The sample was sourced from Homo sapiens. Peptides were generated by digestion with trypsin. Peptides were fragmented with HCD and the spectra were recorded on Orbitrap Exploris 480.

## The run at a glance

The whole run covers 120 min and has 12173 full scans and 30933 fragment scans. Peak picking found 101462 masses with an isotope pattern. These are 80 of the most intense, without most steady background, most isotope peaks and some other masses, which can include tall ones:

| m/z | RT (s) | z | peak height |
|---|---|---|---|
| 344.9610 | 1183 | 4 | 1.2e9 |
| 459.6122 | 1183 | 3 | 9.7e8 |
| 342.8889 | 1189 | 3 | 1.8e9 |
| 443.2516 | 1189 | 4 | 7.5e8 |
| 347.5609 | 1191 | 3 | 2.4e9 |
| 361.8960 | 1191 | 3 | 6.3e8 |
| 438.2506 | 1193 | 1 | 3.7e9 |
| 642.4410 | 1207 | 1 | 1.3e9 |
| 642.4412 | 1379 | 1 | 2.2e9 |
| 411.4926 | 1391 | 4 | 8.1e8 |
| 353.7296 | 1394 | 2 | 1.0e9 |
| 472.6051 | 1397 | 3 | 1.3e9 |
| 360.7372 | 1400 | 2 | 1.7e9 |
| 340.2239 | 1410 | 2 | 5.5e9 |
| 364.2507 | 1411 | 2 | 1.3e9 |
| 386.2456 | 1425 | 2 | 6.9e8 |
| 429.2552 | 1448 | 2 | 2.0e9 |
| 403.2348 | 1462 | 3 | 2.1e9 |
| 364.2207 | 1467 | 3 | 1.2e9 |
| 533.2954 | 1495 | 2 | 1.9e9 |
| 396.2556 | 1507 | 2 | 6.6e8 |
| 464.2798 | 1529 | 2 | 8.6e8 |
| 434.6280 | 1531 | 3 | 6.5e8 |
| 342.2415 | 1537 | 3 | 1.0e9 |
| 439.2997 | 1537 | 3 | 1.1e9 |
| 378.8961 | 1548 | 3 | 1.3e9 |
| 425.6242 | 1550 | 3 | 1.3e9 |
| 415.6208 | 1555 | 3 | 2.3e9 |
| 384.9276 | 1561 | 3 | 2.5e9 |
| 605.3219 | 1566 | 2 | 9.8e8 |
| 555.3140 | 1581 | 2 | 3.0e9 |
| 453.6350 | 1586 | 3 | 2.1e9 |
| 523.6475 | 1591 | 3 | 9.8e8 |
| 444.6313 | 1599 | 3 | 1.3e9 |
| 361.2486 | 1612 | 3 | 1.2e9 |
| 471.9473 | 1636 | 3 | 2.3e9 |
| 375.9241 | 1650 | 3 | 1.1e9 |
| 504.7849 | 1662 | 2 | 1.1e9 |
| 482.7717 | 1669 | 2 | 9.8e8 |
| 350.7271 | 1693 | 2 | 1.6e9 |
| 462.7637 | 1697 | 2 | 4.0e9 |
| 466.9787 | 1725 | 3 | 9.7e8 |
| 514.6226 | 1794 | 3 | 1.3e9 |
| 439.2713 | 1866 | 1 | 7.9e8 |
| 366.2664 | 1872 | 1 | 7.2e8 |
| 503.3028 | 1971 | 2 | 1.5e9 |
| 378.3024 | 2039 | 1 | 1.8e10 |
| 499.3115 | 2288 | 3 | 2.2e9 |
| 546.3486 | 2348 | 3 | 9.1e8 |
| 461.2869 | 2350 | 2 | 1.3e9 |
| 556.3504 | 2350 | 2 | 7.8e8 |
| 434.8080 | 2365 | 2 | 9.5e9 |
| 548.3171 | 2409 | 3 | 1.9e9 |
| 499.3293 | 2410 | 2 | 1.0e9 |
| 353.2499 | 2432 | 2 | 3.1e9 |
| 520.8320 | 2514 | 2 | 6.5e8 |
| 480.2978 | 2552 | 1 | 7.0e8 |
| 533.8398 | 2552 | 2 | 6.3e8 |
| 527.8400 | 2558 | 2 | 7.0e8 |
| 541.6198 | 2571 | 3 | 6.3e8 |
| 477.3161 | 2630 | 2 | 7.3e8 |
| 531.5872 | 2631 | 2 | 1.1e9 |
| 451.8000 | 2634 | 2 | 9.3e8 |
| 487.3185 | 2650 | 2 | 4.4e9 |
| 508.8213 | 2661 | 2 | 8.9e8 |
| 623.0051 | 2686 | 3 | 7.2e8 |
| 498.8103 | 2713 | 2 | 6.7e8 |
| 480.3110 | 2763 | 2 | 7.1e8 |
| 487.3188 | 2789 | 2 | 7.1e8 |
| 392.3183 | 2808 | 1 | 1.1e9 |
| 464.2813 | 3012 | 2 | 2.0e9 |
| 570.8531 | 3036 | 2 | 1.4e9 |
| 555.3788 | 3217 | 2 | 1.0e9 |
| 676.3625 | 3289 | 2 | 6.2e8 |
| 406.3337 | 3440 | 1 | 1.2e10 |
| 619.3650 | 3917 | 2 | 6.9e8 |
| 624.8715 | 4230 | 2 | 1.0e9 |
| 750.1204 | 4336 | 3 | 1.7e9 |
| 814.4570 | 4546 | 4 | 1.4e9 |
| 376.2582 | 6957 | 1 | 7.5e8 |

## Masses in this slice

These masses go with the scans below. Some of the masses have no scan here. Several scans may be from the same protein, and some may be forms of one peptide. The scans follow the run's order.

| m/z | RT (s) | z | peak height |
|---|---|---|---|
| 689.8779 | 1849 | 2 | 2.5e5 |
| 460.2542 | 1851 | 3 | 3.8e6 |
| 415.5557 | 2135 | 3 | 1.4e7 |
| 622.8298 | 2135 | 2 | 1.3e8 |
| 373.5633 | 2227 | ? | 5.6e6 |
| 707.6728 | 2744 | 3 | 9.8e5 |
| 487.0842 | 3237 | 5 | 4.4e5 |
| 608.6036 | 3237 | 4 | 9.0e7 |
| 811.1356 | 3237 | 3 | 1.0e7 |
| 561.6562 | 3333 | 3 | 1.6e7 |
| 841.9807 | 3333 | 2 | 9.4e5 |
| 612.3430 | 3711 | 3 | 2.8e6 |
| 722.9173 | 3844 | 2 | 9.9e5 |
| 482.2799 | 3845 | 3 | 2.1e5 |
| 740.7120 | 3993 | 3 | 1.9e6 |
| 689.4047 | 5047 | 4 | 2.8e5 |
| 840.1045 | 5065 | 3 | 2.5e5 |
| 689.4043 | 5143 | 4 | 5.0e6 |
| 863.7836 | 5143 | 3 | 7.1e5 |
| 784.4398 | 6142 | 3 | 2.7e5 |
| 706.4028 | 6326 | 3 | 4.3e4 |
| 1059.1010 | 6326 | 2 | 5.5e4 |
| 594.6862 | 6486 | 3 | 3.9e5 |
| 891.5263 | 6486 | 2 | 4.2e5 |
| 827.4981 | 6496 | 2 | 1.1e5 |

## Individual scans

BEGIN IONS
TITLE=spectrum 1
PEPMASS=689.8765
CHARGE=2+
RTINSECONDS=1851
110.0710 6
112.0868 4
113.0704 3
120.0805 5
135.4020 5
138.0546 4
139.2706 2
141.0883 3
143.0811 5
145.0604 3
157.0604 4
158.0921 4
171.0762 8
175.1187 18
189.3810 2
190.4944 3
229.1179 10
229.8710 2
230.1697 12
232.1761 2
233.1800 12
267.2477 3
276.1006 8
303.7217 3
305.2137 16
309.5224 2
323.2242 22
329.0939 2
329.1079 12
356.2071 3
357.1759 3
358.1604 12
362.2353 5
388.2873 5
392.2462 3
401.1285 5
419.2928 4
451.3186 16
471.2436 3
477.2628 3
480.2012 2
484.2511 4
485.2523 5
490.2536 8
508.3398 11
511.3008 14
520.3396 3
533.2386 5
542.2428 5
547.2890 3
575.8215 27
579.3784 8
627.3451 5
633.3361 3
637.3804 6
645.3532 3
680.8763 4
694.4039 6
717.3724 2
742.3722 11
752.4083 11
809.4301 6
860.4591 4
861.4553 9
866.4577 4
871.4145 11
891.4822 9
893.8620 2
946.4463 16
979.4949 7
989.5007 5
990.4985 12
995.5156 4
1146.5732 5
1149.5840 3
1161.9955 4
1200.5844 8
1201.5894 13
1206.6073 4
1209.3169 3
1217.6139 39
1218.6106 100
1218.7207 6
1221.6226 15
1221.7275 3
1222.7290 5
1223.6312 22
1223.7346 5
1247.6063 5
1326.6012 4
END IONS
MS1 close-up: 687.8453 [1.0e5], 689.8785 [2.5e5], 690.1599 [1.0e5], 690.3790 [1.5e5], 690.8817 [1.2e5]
Rank 1: LDELRDEGK(tmtpro) - very strong
Labelled peaks:
y7++	575.8215
whole tag	305.2137
y1	451.3186
y6++	511.3008
b3	358.1604
y4	752.4083
y2	508.3398
b6	742.3722
b7	871.4145
b2	229.1179
y5-NH3	891.4822
y3	637.3804
b5	627.3451
p-H2O++	680.8763
R-NH3 immonium	112.0868
b4	471.2436
y8++	633.3361

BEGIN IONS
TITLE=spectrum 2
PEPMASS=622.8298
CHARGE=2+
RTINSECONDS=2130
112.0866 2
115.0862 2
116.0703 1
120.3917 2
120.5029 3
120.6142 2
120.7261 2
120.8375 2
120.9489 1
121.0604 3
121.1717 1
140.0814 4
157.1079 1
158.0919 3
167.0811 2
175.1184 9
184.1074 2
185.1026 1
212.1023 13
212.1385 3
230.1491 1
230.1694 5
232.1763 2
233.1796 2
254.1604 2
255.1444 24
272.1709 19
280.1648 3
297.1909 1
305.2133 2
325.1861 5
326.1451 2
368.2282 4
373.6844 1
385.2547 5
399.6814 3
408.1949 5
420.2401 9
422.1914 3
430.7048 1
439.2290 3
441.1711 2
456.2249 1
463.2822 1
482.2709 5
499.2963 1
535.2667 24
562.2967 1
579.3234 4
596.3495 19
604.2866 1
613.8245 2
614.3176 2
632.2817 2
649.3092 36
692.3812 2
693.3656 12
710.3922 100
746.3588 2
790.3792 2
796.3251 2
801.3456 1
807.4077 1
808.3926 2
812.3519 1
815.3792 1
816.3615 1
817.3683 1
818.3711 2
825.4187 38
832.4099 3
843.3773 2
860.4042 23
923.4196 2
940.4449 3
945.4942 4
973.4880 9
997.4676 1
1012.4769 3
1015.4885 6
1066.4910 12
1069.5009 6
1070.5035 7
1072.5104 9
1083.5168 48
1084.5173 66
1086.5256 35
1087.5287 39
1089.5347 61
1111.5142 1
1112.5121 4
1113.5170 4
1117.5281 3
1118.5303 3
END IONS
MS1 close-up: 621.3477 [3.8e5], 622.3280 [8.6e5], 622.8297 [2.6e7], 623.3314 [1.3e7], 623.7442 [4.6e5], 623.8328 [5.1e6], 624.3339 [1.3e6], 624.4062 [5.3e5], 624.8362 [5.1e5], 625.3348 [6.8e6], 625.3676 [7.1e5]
Rank 1: (tmtpro)-DDNPNLPR - very strong
Labelled peaks:
y6	710.3922
y7	825.4187
b3	649.3092
y2-NH3	255.1444
b2	535.2667
b5	860.4042
y5	596.3495
y2	272.1709
int. NP	212.1023
y6-NH3	693.3656
b1	420.2401
b6	973.4880
y1	175.1184
y3	385.2547
y4-NH3	482.2709
int. PNL	325.1861
a6	945.4942
y5-NH3	579.3234
y3-NH3	368.2282
a5	832.4099
y1-NH3	158.0919
int. NPNL	439.2290
R-NH3 immonium	112.0866
y7-NH3	808.3926
whole tag	305.2133
int. NPN	326.1451
int. NP-CO	184.1074
b5-NH3	843.3773
p-H2O++	613.8245
b3-NH3	632.2817
p-NH3++	614.3176
int. DNPN	441.1711
b4	746.3588
y2-H2O	254.1604
y4	499.2963
y1-H2O	157.1079
y7-H2O	807.4077

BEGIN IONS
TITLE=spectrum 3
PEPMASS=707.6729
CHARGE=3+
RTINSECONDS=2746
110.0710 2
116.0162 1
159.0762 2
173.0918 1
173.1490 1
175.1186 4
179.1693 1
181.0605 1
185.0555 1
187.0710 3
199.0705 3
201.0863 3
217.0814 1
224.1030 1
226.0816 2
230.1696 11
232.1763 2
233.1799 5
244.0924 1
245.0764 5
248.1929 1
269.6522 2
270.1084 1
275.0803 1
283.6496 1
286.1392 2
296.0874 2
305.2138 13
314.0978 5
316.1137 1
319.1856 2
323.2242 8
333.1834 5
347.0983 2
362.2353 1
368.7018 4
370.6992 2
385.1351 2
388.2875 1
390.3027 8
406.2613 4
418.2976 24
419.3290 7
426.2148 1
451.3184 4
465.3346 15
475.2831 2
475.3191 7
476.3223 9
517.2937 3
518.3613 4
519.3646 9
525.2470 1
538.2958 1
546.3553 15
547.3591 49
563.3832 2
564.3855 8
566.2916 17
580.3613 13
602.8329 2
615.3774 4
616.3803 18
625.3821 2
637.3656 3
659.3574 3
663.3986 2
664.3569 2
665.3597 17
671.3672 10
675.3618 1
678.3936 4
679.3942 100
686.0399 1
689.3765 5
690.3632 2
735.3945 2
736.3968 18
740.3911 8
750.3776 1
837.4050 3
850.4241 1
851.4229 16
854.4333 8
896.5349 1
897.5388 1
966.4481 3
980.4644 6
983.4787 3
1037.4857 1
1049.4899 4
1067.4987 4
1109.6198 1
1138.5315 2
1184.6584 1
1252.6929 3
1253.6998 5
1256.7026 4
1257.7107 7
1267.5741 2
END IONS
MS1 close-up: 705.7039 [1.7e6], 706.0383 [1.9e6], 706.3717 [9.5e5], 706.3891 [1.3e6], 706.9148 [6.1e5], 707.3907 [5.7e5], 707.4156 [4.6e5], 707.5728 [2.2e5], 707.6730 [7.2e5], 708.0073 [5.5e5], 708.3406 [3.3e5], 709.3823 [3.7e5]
Rank 1: unidentified

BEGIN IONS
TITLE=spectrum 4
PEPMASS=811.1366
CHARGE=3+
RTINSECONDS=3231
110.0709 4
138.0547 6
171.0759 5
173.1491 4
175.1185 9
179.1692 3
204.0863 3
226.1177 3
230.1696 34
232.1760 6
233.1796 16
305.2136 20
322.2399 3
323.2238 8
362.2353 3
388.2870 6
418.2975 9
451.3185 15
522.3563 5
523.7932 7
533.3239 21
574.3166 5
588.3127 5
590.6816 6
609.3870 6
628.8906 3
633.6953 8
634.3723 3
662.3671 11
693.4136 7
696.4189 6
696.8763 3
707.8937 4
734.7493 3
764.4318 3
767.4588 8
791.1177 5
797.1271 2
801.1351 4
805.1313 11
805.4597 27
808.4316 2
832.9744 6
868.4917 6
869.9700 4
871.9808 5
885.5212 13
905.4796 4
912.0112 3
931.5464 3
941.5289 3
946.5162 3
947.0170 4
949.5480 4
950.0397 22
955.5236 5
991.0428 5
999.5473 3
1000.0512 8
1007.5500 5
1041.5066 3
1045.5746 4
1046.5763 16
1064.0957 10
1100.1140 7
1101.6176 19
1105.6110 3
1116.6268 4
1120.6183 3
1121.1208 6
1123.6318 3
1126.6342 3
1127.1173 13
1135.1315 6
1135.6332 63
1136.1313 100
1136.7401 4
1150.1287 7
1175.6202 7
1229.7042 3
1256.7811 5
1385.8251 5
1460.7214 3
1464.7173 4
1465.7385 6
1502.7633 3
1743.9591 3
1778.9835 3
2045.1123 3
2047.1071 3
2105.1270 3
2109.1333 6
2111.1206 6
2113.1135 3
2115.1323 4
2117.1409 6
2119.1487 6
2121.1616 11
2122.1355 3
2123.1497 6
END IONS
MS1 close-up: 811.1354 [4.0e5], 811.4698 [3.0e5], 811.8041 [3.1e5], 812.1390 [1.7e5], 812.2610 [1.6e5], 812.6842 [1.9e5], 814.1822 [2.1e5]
Rank 1: (tmtpro)-LDELRDEGK(tmtpro)ASSAK(tmtpro) - very strong
Labelled peaks:
p-NH3+++	805.4597
y12++	950.0397
b2	533.3239
whole tag	305.2136
b6	1046.5763
y1	451.3185
y11++	885.5212
b3	662.3671
p-H2O+++	805.1313
b1	418.2975
y12+++	633.6953
y5	767.4588
b6++	523.7932
y8++	693.4136
b7	1175.6202
b10++	868.4917
y4	696.4189
y11+++	590.6816
b9++	832.9744
y3	609.3870
y7	1256.7811
b12++	955.5236
b13++	991.0428
b7++	588.3127
y2	522.3563
y13++	1007.5500
y8	1385.8251
b12-NH3++	947.0170
b11++	912.0112
y7++	628.8906
y12-NH3++	941.5289
b5	931.5464
b12-H2O++	946.5162
a3	634.3723

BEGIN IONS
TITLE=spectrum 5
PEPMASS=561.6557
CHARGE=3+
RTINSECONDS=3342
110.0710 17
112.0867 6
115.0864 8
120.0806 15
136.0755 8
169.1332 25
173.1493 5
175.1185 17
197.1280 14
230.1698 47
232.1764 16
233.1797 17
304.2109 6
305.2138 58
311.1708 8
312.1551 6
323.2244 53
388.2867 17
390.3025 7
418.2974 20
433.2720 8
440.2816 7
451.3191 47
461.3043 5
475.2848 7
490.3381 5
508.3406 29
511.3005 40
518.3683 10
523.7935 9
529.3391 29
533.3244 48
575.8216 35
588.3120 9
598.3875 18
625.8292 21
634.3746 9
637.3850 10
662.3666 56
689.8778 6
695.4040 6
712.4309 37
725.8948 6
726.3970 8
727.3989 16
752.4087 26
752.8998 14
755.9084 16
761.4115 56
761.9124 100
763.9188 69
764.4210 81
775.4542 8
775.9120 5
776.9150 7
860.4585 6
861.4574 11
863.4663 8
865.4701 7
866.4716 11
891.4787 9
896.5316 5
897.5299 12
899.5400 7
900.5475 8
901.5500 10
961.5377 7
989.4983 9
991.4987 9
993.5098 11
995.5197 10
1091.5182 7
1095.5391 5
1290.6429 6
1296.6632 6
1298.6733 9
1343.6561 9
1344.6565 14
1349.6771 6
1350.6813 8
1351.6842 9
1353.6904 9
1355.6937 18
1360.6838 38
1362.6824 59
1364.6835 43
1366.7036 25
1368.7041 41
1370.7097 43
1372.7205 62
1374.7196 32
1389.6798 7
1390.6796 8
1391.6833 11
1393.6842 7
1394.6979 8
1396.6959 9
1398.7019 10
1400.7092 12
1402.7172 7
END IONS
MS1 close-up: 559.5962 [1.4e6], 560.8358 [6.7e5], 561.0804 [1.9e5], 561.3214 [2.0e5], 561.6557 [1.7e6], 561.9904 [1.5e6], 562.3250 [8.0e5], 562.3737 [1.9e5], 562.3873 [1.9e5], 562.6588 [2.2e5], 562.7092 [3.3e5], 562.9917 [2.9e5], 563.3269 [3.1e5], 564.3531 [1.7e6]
Against scan 1, this peptide measures about 304.21 Da heavier. The peaks in common include scan 1's y1, y2, y3, y4, y6++ and y7++. Moved by the same mass: that scan's b2 to 533.3244, b3 to 662.3666, b4 to 775.4542.
Rank 1: (tmtpro)-LDELRDEGK(tmtpro) - very strong
Labelled peaks:
whole tag	305.2138
b3	662.3666
b2	533.3244
y1	451.3191
y6++	511.3005
y7++	575.8216
y2	508.3406
y4	752.4087
b1	418.2974
y3	637.3850
y5-NH3	891.4787
a3	634.3746
b6++	523.7935
b7++	588.3120
b4	775.4542
a1	390.3025
R-NH3 immonium	112.0867

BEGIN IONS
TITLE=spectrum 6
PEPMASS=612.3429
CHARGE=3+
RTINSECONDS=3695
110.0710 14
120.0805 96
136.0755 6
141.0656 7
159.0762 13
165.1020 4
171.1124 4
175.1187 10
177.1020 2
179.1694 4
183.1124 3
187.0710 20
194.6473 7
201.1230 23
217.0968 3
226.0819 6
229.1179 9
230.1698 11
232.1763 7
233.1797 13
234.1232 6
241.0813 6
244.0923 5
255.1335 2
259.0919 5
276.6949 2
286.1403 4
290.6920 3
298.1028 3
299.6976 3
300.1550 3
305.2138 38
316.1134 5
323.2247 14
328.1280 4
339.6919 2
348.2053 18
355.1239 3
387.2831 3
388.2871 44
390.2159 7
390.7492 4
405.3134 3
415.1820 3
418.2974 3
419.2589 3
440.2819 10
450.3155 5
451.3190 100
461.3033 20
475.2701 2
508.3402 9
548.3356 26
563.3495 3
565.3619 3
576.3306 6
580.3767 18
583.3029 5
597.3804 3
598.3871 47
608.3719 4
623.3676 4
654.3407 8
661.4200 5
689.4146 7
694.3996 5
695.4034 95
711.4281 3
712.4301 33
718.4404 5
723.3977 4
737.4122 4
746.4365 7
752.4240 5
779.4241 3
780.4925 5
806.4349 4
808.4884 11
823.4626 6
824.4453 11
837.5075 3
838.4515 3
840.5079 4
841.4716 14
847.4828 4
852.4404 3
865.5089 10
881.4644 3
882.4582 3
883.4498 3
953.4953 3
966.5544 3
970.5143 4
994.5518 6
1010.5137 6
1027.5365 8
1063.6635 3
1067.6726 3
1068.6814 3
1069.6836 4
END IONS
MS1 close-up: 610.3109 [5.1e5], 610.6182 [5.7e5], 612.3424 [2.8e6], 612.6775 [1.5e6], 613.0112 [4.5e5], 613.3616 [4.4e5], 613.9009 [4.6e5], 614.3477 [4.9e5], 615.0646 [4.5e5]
Rank 1: FK(tmtpro)DLGEENFK(tmtpro) - very strong
Labelled peaks:
y1	451.3190
F immonium	120.0805
b3	695.4034
y2	598.3871
whole tag	305.2138
y3	712.4301
int. K(tmtpro)D	548.3356
int. DL-CO	201.1230
int. GE	187.0710
b2	580.3767
b3++	348.2053
y4	841.4716
int. GE-CO	159.0762
y4-NH3	824.4453
b4	808.4884
b5	865.5089
int. DL	229.1179
y6	1027.5365
int. EE-H2O	241.0813
y6-NH3	1010.5137
int. EN-H2O	226.0819
b6	994.5518
y4-H2O	823.4626
a4	780.4925
int. K(tmtpro)DL	661.4200
int. EE	259.0919
int. K(tmtpro)DLG	718.4404
int. EN	244.0923
int. GEE	316.1134
int. LG	171.1124
y5	970.5143
int. DLG	286.1403
b2++	290.6920
int. LGE	300.1550
y2++	299.6976
a6	966.5544
b2-NH3	563.3495
int. GEE-H2O	298.1028
int. DLGE	415.1820
y5-NH3	953.4953
b3-NH3++	339.6919

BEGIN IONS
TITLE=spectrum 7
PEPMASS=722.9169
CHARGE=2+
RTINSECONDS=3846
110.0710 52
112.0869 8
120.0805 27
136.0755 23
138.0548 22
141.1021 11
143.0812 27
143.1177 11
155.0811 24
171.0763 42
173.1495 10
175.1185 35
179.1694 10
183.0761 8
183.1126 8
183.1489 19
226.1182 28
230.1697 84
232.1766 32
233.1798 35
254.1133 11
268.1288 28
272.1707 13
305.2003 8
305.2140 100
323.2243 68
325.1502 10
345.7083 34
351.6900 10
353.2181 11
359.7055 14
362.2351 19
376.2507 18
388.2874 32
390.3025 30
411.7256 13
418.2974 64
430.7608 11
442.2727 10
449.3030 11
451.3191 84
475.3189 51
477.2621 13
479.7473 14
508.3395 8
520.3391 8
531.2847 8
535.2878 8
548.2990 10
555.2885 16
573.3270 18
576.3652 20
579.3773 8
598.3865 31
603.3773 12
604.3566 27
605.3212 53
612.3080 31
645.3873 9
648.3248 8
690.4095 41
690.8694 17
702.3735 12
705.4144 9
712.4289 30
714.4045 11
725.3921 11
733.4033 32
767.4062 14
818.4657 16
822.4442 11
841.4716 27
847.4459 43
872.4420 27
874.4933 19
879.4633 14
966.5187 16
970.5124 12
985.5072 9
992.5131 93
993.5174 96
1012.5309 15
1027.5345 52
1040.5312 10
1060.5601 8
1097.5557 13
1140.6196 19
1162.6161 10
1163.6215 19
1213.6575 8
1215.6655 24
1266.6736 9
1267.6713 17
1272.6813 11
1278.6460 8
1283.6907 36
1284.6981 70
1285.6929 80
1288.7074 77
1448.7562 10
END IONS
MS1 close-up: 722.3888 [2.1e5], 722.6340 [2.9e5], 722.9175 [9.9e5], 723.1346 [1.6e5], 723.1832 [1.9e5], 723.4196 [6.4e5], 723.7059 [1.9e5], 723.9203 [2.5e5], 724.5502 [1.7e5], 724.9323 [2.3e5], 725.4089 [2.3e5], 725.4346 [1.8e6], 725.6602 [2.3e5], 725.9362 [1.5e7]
Against scan 6, this peptide measures about 390.19 Da lighter. The peaks in common include that scan's y1, y2, y3, y4, y5 and y6. Shifted by that mass: that scan's b4 to 418.2974 (b1 here), b5 to 475.3189 (b2 here), b6 to 604.3566 (b3 here).
Rank 1: (tmtpro)-LGEENFK(tmtpro) - very strong
Labelled peaks:
whole tag	305.2140
y1	451.3191
b1	418.2974
y6	1027.5345
b2	475.3189
b5	847.4459
b4	733.4033
y2	598.3865
a1	390.3025
y3	712.4289
y4	841.4716
b3	604.3566
F immonium	120.0805
a3	576.3652
y5	970.5124
p-NH3++	714.4045

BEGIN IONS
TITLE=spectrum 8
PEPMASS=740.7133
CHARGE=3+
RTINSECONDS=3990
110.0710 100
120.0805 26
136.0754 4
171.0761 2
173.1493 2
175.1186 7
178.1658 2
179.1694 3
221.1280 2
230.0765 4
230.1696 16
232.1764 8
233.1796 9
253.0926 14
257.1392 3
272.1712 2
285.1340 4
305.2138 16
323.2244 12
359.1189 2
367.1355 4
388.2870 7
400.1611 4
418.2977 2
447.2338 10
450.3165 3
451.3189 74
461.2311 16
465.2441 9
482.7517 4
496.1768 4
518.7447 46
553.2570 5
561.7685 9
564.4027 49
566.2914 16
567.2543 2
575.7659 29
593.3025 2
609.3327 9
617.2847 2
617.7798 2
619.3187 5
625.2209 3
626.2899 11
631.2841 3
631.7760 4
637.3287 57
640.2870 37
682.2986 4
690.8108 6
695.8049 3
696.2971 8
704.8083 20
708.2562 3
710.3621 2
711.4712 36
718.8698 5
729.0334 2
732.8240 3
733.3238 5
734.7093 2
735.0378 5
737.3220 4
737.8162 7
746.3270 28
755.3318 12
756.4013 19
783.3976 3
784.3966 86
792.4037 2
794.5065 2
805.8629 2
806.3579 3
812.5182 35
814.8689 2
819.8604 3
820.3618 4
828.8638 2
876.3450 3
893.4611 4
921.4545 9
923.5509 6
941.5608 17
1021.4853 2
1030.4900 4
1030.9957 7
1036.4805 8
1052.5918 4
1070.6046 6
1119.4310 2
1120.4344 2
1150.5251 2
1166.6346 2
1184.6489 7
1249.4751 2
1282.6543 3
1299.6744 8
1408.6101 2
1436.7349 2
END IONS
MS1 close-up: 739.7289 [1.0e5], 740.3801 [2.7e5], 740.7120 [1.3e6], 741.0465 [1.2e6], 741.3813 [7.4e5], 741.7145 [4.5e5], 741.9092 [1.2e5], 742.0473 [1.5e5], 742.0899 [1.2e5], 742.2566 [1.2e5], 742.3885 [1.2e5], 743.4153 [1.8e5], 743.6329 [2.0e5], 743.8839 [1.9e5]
Rank 1: (tmtpro)-C(cam)TAFHDNEETFLK(tmtpro) - very strong
Labelled peaks:
H immonium	110.0710
b4	784.3966
y1	451.3189
b3	637.3287
y2	564.4027
b6++	518.7447
b8++	640.2870
y3	711.4712
y4	812.5182
b7++	575.7659
b10-H2O++	746.3270
F immonium	120.0805
b9++	704.8083
a4	756.4013
y5	941.5608
b2	566.2914
whole tag	305.2138
b5++	461.2311
int. HD	253.0926
b10++	755.3318
a3	609.3327
b5	921.4545
b1	465.2441
b9-NH3++	696.2971
y8	1299.6744
b6	1036.4805
y7	1184.6489
y5-H2O	923.5509
y6	1070.6046
b3-H2O	619.3187
p-NH3+++	735.0378
y9++	718.8698
int. HDNE	496.1768
int. FHD	400.1611
a5	893.4611
int. HDN	367.1355
y6-H2O	1052.5918
b11-H2O++ 13C	820.3618
int. FH	285.1340
int. DN	230.0765
b8-NH3++	631.7760
b9-H2O++	695.8049
b8-H2O++	631.2841
int. FH-CO	257.1392
b11-H2O++	819.8604
y10-H2O++	783.3976
y8-NH3	1282.6543
y9	1436.7349
y9-NH3++	710.3621
b11++	828.8638
b9	1408.6101
b7	1150.5251
y10++	792.4037
y4-H2O	794.5065
int. DNE	359.1189
y7-H2O	1166.6346
b7-NH3++	567.2543
p-H2O+++	734.7093

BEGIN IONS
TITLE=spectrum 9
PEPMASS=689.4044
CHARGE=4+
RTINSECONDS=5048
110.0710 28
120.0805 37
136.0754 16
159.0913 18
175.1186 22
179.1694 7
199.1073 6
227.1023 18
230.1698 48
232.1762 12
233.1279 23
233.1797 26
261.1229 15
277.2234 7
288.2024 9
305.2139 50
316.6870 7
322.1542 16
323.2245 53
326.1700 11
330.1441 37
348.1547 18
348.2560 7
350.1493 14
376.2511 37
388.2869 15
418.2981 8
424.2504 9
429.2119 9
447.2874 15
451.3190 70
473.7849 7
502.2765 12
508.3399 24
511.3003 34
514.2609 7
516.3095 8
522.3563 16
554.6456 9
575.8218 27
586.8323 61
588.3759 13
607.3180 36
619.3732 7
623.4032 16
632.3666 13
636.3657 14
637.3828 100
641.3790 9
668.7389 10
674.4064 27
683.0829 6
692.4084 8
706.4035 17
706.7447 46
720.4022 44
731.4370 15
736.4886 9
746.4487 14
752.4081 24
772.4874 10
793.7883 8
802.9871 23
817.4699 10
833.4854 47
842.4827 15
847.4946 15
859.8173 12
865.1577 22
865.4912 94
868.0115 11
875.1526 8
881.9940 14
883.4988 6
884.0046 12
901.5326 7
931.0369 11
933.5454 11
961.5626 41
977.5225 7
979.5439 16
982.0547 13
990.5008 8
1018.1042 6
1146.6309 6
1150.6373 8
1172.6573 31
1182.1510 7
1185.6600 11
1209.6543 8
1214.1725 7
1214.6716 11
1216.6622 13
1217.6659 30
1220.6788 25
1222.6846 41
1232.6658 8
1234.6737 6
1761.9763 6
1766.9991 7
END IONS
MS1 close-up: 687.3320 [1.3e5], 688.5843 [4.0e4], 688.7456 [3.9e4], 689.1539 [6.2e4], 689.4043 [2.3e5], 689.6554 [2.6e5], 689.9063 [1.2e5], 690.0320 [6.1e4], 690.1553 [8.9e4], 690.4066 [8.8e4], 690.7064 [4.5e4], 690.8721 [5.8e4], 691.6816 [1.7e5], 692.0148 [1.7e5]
Rank 1: no confident match

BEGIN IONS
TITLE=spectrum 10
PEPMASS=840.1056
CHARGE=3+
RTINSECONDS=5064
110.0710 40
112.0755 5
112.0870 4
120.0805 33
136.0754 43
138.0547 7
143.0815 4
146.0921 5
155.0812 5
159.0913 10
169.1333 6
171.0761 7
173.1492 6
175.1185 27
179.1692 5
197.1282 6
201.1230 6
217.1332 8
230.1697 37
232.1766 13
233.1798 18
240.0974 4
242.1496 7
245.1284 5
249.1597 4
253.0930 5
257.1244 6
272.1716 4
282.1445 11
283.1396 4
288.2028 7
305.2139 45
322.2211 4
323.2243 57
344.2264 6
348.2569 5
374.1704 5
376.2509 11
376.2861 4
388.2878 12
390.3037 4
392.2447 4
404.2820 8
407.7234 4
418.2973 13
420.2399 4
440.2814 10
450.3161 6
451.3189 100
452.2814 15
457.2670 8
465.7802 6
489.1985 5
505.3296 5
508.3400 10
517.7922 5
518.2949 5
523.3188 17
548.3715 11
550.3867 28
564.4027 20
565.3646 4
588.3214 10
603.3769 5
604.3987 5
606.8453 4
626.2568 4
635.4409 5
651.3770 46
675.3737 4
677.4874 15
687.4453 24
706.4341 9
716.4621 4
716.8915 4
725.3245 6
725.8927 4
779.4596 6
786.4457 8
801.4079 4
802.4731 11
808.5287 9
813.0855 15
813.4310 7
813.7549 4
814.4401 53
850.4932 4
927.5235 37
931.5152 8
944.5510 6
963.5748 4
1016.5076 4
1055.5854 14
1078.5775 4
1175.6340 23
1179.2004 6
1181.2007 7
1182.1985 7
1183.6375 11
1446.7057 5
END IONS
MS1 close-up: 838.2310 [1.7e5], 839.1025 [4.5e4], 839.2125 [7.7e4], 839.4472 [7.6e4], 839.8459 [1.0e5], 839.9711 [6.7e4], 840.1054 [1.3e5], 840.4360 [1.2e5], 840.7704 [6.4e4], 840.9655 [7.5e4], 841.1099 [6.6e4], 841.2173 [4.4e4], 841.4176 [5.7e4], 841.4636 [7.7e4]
Rank 1: (tmtpro)-FAQYLQQC(cam)PFEDHVK(tmtpro) - very strong
Labelled peaks:
y1	451.3189
b4	814.4401
b3	651.3770
whole tag	305.2139
Y immonium	136.0754
H immonium	110.0710
b5	927.5235
F immonium	120.0805
y2	550.3867
y3	687.4453
y7	1175.6340
b2	523.3188
b1	452.2814
b6	1055.5854
y4	802.4731
b7	1183.6375
y7++	588.3214
y5	931.5152
a4	786.4457
int. PF-CO	217.1332
int. LQ	242.1496
y3++	344.2264
int. QQ	257.1244
int. PFEDHV	725.3245
int. PF	245.1284
y9-NH3	1446.7057
int. DH	253.0930
int. PFED	489.1985
int. PFE	374.1704
y6	1078.5775
int. PFEDH	626.2568

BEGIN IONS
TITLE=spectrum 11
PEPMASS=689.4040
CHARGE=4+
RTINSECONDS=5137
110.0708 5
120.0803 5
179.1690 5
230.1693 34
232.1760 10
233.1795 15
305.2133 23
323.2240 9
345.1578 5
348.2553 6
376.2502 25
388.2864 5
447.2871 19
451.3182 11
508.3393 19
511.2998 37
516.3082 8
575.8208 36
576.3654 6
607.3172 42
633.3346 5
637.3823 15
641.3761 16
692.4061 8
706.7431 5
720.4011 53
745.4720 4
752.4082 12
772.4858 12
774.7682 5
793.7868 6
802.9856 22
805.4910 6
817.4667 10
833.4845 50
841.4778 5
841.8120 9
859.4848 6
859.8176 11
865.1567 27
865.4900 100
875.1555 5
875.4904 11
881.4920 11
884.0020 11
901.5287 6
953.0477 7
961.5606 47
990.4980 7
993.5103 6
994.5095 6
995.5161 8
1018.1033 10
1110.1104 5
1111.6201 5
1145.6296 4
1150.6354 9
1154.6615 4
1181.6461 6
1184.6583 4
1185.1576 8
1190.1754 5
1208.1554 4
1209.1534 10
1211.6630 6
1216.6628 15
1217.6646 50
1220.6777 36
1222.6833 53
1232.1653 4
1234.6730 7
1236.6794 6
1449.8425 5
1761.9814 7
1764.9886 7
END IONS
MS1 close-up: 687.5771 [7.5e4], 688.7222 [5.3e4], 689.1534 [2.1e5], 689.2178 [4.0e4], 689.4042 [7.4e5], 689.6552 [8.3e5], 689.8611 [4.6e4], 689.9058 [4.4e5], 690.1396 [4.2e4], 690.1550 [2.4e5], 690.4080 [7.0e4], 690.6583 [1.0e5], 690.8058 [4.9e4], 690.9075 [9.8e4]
Rank 1: unassigned

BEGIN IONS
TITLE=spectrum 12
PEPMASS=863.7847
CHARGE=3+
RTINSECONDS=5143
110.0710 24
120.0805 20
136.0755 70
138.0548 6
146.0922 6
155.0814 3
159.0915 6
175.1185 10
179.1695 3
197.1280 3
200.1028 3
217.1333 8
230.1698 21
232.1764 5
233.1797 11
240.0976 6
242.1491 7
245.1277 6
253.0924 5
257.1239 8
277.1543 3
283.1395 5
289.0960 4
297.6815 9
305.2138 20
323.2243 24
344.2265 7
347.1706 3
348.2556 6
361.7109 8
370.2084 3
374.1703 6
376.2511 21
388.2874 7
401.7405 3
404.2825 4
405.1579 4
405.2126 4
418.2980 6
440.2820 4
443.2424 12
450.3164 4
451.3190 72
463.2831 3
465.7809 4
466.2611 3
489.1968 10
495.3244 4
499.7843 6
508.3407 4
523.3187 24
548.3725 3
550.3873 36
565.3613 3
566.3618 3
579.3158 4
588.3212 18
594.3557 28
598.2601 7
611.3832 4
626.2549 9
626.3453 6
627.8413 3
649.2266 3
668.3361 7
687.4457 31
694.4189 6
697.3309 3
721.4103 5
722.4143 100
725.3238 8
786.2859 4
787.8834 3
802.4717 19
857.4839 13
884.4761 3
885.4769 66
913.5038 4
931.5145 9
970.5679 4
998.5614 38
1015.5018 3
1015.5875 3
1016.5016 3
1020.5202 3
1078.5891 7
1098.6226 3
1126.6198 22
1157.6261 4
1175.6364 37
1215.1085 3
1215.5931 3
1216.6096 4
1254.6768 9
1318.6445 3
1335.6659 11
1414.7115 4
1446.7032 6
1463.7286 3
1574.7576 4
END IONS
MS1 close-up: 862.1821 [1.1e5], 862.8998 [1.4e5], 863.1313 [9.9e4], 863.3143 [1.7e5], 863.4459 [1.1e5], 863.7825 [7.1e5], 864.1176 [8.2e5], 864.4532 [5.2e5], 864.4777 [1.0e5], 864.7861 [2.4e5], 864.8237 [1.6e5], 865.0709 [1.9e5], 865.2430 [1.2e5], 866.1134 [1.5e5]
Compared with scan 10, this peptide measures about 71.04 Da heavier. Shared peaks include scan 10's y2, y3, y3++, y4, y5, y6, y7 and y7++. Shifted by that mass: that scan's b1 to 523.3187 (b2 here), b2 to 594.3557 (b3 here), b3 to 722.4143 (b4 here), b4 to 885.4769 (b5 here), b5 to 998.5614 (b6 here).
Rank 1: (tmtpro)-AFAQYLQQC(cam)PFEDHVK(tmtpro) - very strong
Labelled peaks:
b4	722.4143
y1	451.3190
Y immonium	136.0755
b5	885.4769
b6	998.5614
y7	1175.6364
y2	550.3873
y3	687.4457
b3	594.3557
b2	523.3187
H immonium	110.0710
b7	1126.6198
b1	376.2511
whole tag	305.2138
F immonium	120.0805
y4	802.4717
y7++	588.3212
a5	857.4839
y8	1335.6659
int. PFED	489.1968
y5	931.5145
int. PFEDH	626.2549
b8	1254.6768
int. QQ	257.1239
int. PF-CO	217.1333
int. PFEDHV	725.3238
int. LQ	242.1491
y6	1078.5891
y8++	668.3361
y3++	344.2265
y9-NH3	1446.7032
a1	348.2556
int. PF	245.1277
int. PFE	374.1703
a4	694.4189
int. DH	253.0924
y10-NH3	1574.7576
int. C(cam)PF	405.1579
y5-H2O	913.5038
a6	970.5679
int. QYL	405.2126
int. QC(cam)	289.0960
y7-H2O	1157.6261
a2	495.3244
y7-H2O++	579.3158
b9	1414.7115
y8-NH3	1318.6445
int. YL	277.1543
y4++	401.7405
a3	566.3618
int. AQ	200.1028
int. LQQ	370.2084
a7	1098.6226
y10-NH3++	787.8834
int. FAQ	347.1706
y9	1463.7286
y5++	466.2611

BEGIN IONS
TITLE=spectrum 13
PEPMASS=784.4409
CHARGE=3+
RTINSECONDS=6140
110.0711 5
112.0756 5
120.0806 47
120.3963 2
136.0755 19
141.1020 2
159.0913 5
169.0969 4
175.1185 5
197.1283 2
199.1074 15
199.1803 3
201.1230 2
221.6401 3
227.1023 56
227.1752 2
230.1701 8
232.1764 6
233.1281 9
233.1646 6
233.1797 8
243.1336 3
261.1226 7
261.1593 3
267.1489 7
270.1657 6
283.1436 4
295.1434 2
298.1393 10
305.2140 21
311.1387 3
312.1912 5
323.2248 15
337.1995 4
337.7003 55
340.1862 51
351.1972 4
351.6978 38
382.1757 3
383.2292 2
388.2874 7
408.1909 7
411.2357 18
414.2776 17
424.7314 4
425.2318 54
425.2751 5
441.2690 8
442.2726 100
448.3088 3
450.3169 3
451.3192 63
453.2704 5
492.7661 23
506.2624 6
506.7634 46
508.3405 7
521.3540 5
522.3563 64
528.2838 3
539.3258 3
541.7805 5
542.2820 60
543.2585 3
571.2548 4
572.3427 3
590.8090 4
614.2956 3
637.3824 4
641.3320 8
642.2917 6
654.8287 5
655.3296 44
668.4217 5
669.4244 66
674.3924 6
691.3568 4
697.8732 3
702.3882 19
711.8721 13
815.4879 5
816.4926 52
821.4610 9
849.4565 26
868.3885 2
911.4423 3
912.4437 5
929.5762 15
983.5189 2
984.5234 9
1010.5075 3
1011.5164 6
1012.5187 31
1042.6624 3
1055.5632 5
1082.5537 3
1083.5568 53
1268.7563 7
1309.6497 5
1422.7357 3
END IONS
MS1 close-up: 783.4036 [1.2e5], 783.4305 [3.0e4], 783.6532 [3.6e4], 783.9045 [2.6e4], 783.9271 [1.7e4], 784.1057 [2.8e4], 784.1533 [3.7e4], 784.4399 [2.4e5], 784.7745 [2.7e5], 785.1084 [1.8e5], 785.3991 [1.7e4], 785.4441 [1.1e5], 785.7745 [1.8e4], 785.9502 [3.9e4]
Rank 1: (tmtpro)-HPYFYAPELLFFAK(tmtpro) - very strong
Labelled peaks:
b1	442.2726
y3	669.4244
y2	522.3563
y1	451.3192
b6++	542.2820
int. PE	227.1023
b4++	425.2318
b6	1083.5568
y4	816.4926
int. PEL	340.1862
F immonium	120.0806
b5++	506.7634
b8++	655.3296
b3++	351.6978
b5	1012.5187
b4	849.4565
whole tag	305.2140
b3	702.3882
Y immonium	136.0755
a1	414.2776
int. PE-CO	199.1074
y5	929.5762
b9++	711.8721
int. APE	298.1393
a4	821.4610
int. PY-CO	233.1281
a5	984.5234
int. FF-CO	267.1489
int. PY	261.1226
y8	1268.7563
int. PYF	408.1909
a3	674.3924
int. PYFYA	642.2917
b2++	270.1657
b8	1309.6497
int. PELL	453.2704
a6	1055.5632
H immonium	110.0711
int. AP	169.0969
int. YF-CO	283.1436
int. PYFY	571.2548
b7++	590.8090
b1++	221.6401
int. LL-CO	199.1803
b2-H2O++	261.1593
y6	1042.6624
int. YF	311.1387
b9	1422.7357
b2	539.3258
int. FYA	382.1757
int. EL	243.1336
int. AP-CO	141.1020
int. FF	295.1434
int. LL	227.1752

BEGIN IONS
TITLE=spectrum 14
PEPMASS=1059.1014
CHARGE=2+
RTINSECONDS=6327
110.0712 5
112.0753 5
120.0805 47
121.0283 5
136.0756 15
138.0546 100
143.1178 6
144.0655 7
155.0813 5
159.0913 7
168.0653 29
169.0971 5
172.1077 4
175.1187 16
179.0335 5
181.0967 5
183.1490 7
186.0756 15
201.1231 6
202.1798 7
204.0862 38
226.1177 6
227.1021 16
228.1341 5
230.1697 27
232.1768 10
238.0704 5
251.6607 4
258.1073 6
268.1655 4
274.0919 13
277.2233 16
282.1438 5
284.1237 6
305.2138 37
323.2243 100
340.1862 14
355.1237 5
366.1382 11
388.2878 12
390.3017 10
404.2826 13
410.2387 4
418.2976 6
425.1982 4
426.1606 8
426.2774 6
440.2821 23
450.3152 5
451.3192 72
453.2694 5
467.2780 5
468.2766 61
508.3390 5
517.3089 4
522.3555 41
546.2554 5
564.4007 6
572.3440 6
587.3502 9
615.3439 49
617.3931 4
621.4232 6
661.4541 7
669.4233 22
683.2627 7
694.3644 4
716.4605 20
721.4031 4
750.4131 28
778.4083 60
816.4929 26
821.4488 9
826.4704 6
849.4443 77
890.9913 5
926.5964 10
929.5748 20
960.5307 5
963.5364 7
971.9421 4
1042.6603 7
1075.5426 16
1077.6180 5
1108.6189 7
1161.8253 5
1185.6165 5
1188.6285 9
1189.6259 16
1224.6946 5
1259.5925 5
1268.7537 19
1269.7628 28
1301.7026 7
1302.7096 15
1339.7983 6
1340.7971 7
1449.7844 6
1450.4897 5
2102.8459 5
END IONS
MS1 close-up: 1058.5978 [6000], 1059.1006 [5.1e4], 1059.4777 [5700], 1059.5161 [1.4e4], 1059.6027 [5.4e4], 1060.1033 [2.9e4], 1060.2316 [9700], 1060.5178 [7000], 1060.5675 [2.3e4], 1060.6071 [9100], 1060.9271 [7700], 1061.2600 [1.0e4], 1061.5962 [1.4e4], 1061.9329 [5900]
Against scan 13, this peptide measures about 234.11 Da lighter. Shared peaks include scan 13's y1, y2, y3, y4, y5, y6 and y8. Shifted by that mass: scan 13's b3 to 468.2766 (b1 here), b4 to 615.3439 (b2 here), b5 to 778.4083 (b3 here), b6 to 849.4443 (b4 here), b8 to 1075.5426 (b6 here).
Rank 1: (tmtpro)-YFYAPELLFFAK(tmtpro) - very strong
Labelled peaks:
b4	849.4443
y1	451.3192
b1	468.2766
b3	778.4083
b2	615.3439
F immonium	120.0805
y2	522.3555
whole tag	305.2138
a3	750.4131
y8 13C	1269.7628
y4	816.4929
a1	440.2821
y3	669.4233
y5	929.5748
y8	1268.7537
int. PE	227.1021
b6	1075.5426
Y immonium	136.0756
int. PEL	340.1862
b7	1188.6285
a4	821.4488
a2	587.3502
y9 13C	1340.7971
b8	1301.7026
y6	1042.6603
y9	1339.7983
int. AP	169.0971
int. PELL	453.2694

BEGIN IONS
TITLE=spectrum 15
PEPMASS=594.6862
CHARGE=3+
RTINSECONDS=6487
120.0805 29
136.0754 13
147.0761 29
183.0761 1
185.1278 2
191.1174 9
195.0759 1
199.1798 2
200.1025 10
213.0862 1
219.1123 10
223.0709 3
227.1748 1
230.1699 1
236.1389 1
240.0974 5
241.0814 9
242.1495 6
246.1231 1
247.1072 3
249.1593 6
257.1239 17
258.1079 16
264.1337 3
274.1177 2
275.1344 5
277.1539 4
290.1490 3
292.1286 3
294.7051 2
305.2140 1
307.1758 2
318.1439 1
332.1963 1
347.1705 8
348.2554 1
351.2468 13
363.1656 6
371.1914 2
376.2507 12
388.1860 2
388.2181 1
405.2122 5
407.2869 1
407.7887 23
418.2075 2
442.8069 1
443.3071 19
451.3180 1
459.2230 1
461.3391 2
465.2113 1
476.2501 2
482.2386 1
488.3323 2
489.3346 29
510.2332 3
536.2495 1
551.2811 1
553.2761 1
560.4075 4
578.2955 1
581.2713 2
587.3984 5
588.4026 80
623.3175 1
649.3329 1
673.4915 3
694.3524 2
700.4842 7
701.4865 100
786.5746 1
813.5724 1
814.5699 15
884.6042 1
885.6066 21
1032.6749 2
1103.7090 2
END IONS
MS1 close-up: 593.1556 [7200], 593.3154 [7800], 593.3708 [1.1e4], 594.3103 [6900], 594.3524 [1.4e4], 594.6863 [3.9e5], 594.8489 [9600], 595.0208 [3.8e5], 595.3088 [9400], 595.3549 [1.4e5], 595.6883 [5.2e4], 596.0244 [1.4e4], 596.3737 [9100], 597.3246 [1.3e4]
Rank 1: (tmtpro)-ALVLIAFAQYLQQ - very strong
Labelled peaks:
b4	701.4865
b3	588.4026
b2	489.3346
F immonium	120.0805
y1	147.0761
b6	885.6066
y2-H2O	257.1239
y2-NH3	258.1079
b5	814.5699
Y immonium	136.0754
b1	376.2507
int. AQ	200.1025
int. AF	219.1123
int. AF-CO	191.1174
int. FAQ	347.1705
int. AQY	363.1656
int. YL-CO	249.1593
int. LQ	242.1495
int. QYL	405.2122
y2	275.1344
a3	560.4075
int. YL	277.1539
int. QY	292.1286
int. QY-CO	264.1337
int. AFA	290.1490
a4	673.4915
int. FAQY	510.2332
y3-NH3	371.1914
b8	1103.7090
int. LI-CO	199.1798
a2	461.3391
b7	1032.6749
int. AFAQ	418.2075
int. AQYL	476.2501
int. IA	185.1278
whole tag	305.2140
int. IAF	332.1963
int. LI	227.1748
a1	348.2554
a5	786.5746
y3	388.2181
y4	551.2811

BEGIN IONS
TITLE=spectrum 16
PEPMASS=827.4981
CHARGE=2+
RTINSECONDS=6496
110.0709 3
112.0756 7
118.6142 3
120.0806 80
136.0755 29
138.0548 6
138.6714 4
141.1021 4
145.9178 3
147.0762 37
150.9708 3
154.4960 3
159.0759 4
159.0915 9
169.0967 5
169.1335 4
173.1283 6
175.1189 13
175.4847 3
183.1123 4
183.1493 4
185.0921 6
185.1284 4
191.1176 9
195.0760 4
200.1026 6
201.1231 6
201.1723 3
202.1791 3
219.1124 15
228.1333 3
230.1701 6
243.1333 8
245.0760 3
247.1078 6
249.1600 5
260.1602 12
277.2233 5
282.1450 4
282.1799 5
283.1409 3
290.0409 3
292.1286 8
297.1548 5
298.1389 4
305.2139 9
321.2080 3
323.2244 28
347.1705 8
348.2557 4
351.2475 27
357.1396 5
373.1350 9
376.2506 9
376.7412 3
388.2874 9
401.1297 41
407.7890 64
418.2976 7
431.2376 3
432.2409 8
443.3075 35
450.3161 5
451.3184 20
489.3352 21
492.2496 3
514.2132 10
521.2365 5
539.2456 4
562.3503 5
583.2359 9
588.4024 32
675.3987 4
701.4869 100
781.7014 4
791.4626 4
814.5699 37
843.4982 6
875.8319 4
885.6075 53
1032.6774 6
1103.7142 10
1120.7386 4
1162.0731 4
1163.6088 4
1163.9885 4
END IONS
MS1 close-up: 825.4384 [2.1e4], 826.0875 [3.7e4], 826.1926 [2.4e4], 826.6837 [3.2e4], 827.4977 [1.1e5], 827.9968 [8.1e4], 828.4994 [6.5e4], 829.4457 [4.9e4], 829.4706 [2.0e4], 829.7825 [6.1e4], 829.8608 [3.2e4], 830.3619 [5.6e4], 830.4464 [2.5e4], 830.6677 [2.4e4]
Compared with scan 15, the neutral mass is about 128.06 Da lighter. Shared peaks include that scan's b2, b3, b4, b5, b6, b7, b8 and y1. Moved by the same mass: scan 15's y3 to 260.1602 (y2 here).
Rank 1: (tmtpro)-ALVLIAFAQYLQ - very strong
Labelled peaks:
b4	701.4869
F immonium	120.0806
b6	885.6075
b5	814.5699
y1	147.0762
b3	588.4024
Y immonium	136.0755
b2	489.3352
int. AF	219.1124
y2	260.1602
b8	1103.7142
b1	376.2506
int. AF-CO	191.1176
whole tag	305.2139
int. QY	292.1286
int. FAQ	347.1705
y2-NH3	243.1333
int. AQ	200.1026
b7	1032.6774
a1	348.2557
int. IA	185.1284

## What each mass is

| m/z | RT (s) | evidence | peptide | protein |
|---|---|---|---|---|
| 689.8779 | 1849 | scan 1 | LDELRDEGK(tmtpro) | ALB |
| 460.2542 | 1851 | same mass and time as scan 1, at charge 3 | LDELRDEGK(tmtpro) | ALB |
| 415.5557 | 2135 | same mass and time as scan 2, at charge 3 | (tmtpro)-DDNPNLPR | ALB |
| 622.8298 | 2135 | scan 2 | (tmtpro)-DDNPNLPR | ALB |
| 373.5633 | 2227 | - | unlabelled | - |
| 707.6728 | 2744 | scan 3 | unlabelled | - |
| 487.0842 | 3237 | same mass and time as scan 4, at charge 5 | (tmtpro)-LDELRDEGK(tmtpro)ASSAK(tmtpro) | ALB |
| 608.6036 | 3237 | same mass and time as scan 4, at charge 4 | (tmtpro)-LDELRDEGK(tmtpro)ASSAK(tmtpro) | ALB |
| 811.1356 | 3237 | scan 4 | (tmtpro)-LDELRDEGK(tmtpro)ASSAK(tmtpro) | ALB |
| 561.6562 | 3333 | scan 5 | (tmtpro)-LDELRDEGK(tmtpro) | ALB |
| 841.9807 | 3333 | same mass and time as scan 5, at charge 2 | (tmtpro)-LDELRDEGK(tmtpro) | ALB |
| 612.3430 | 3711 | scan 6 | FK(tmtpro)DLGEENFK(tmtpro) | ALB |
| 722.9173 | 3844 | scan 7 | (tmtpro)-LGEENFK(tmtpro) | ALB |
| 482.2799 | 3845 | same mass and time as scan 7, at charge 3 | (tmtpro)-LGEENFK(tmtpro) | ALB |
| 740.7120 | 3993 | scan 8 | (tmtpro)-C(cam)TAFHDNEETFLK(tmtpro) | ALB |
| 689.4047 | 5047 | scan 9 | unlabelled | - |
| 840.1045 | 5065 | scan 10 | (tmtpro)-FAQYLQQC(cam)PFEDHVK(tmtpro) | ALB |
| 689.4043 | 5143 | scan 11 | unlabelled | - |
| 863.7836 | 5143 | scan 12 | (tmtpro)-AFAQYLQQC(cam)PFEDHVK(tmtpro) | ALB |
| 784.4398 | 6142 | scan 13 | (tmtpro)-HPYFYAPELLFFAK(tmtpro) | ALB |
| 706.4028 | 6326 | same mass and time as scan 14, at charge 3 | (tmtpro)-YFYAPELLFFAK(tmtpro) | ALB |
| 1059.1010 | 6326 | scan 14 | (tmtpro)-YFYAPELLFFAK(tmtpro) | ALB |
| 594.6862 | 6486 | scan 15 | (tmtpro)-ALVLIAFAQYLQQ | ALB |
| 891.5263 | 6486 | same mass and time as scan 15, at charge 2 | (tmtpro)-ALVLIAFAQYLQQ | ALB |
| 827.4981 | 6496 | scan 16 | (tmtpro)-ALVLIAFAQYLQ | ALB |

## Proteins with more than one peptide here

- Scans 1, 2, 4, 5, 6, 7, 8, 10, 12, 13, 14, 15 and 16: 12 peptides of Albumin (ALB, P02768). These scans cover residues 35-65, 131-138, 148-160, 170-183 and 206-219 of its 609 residues.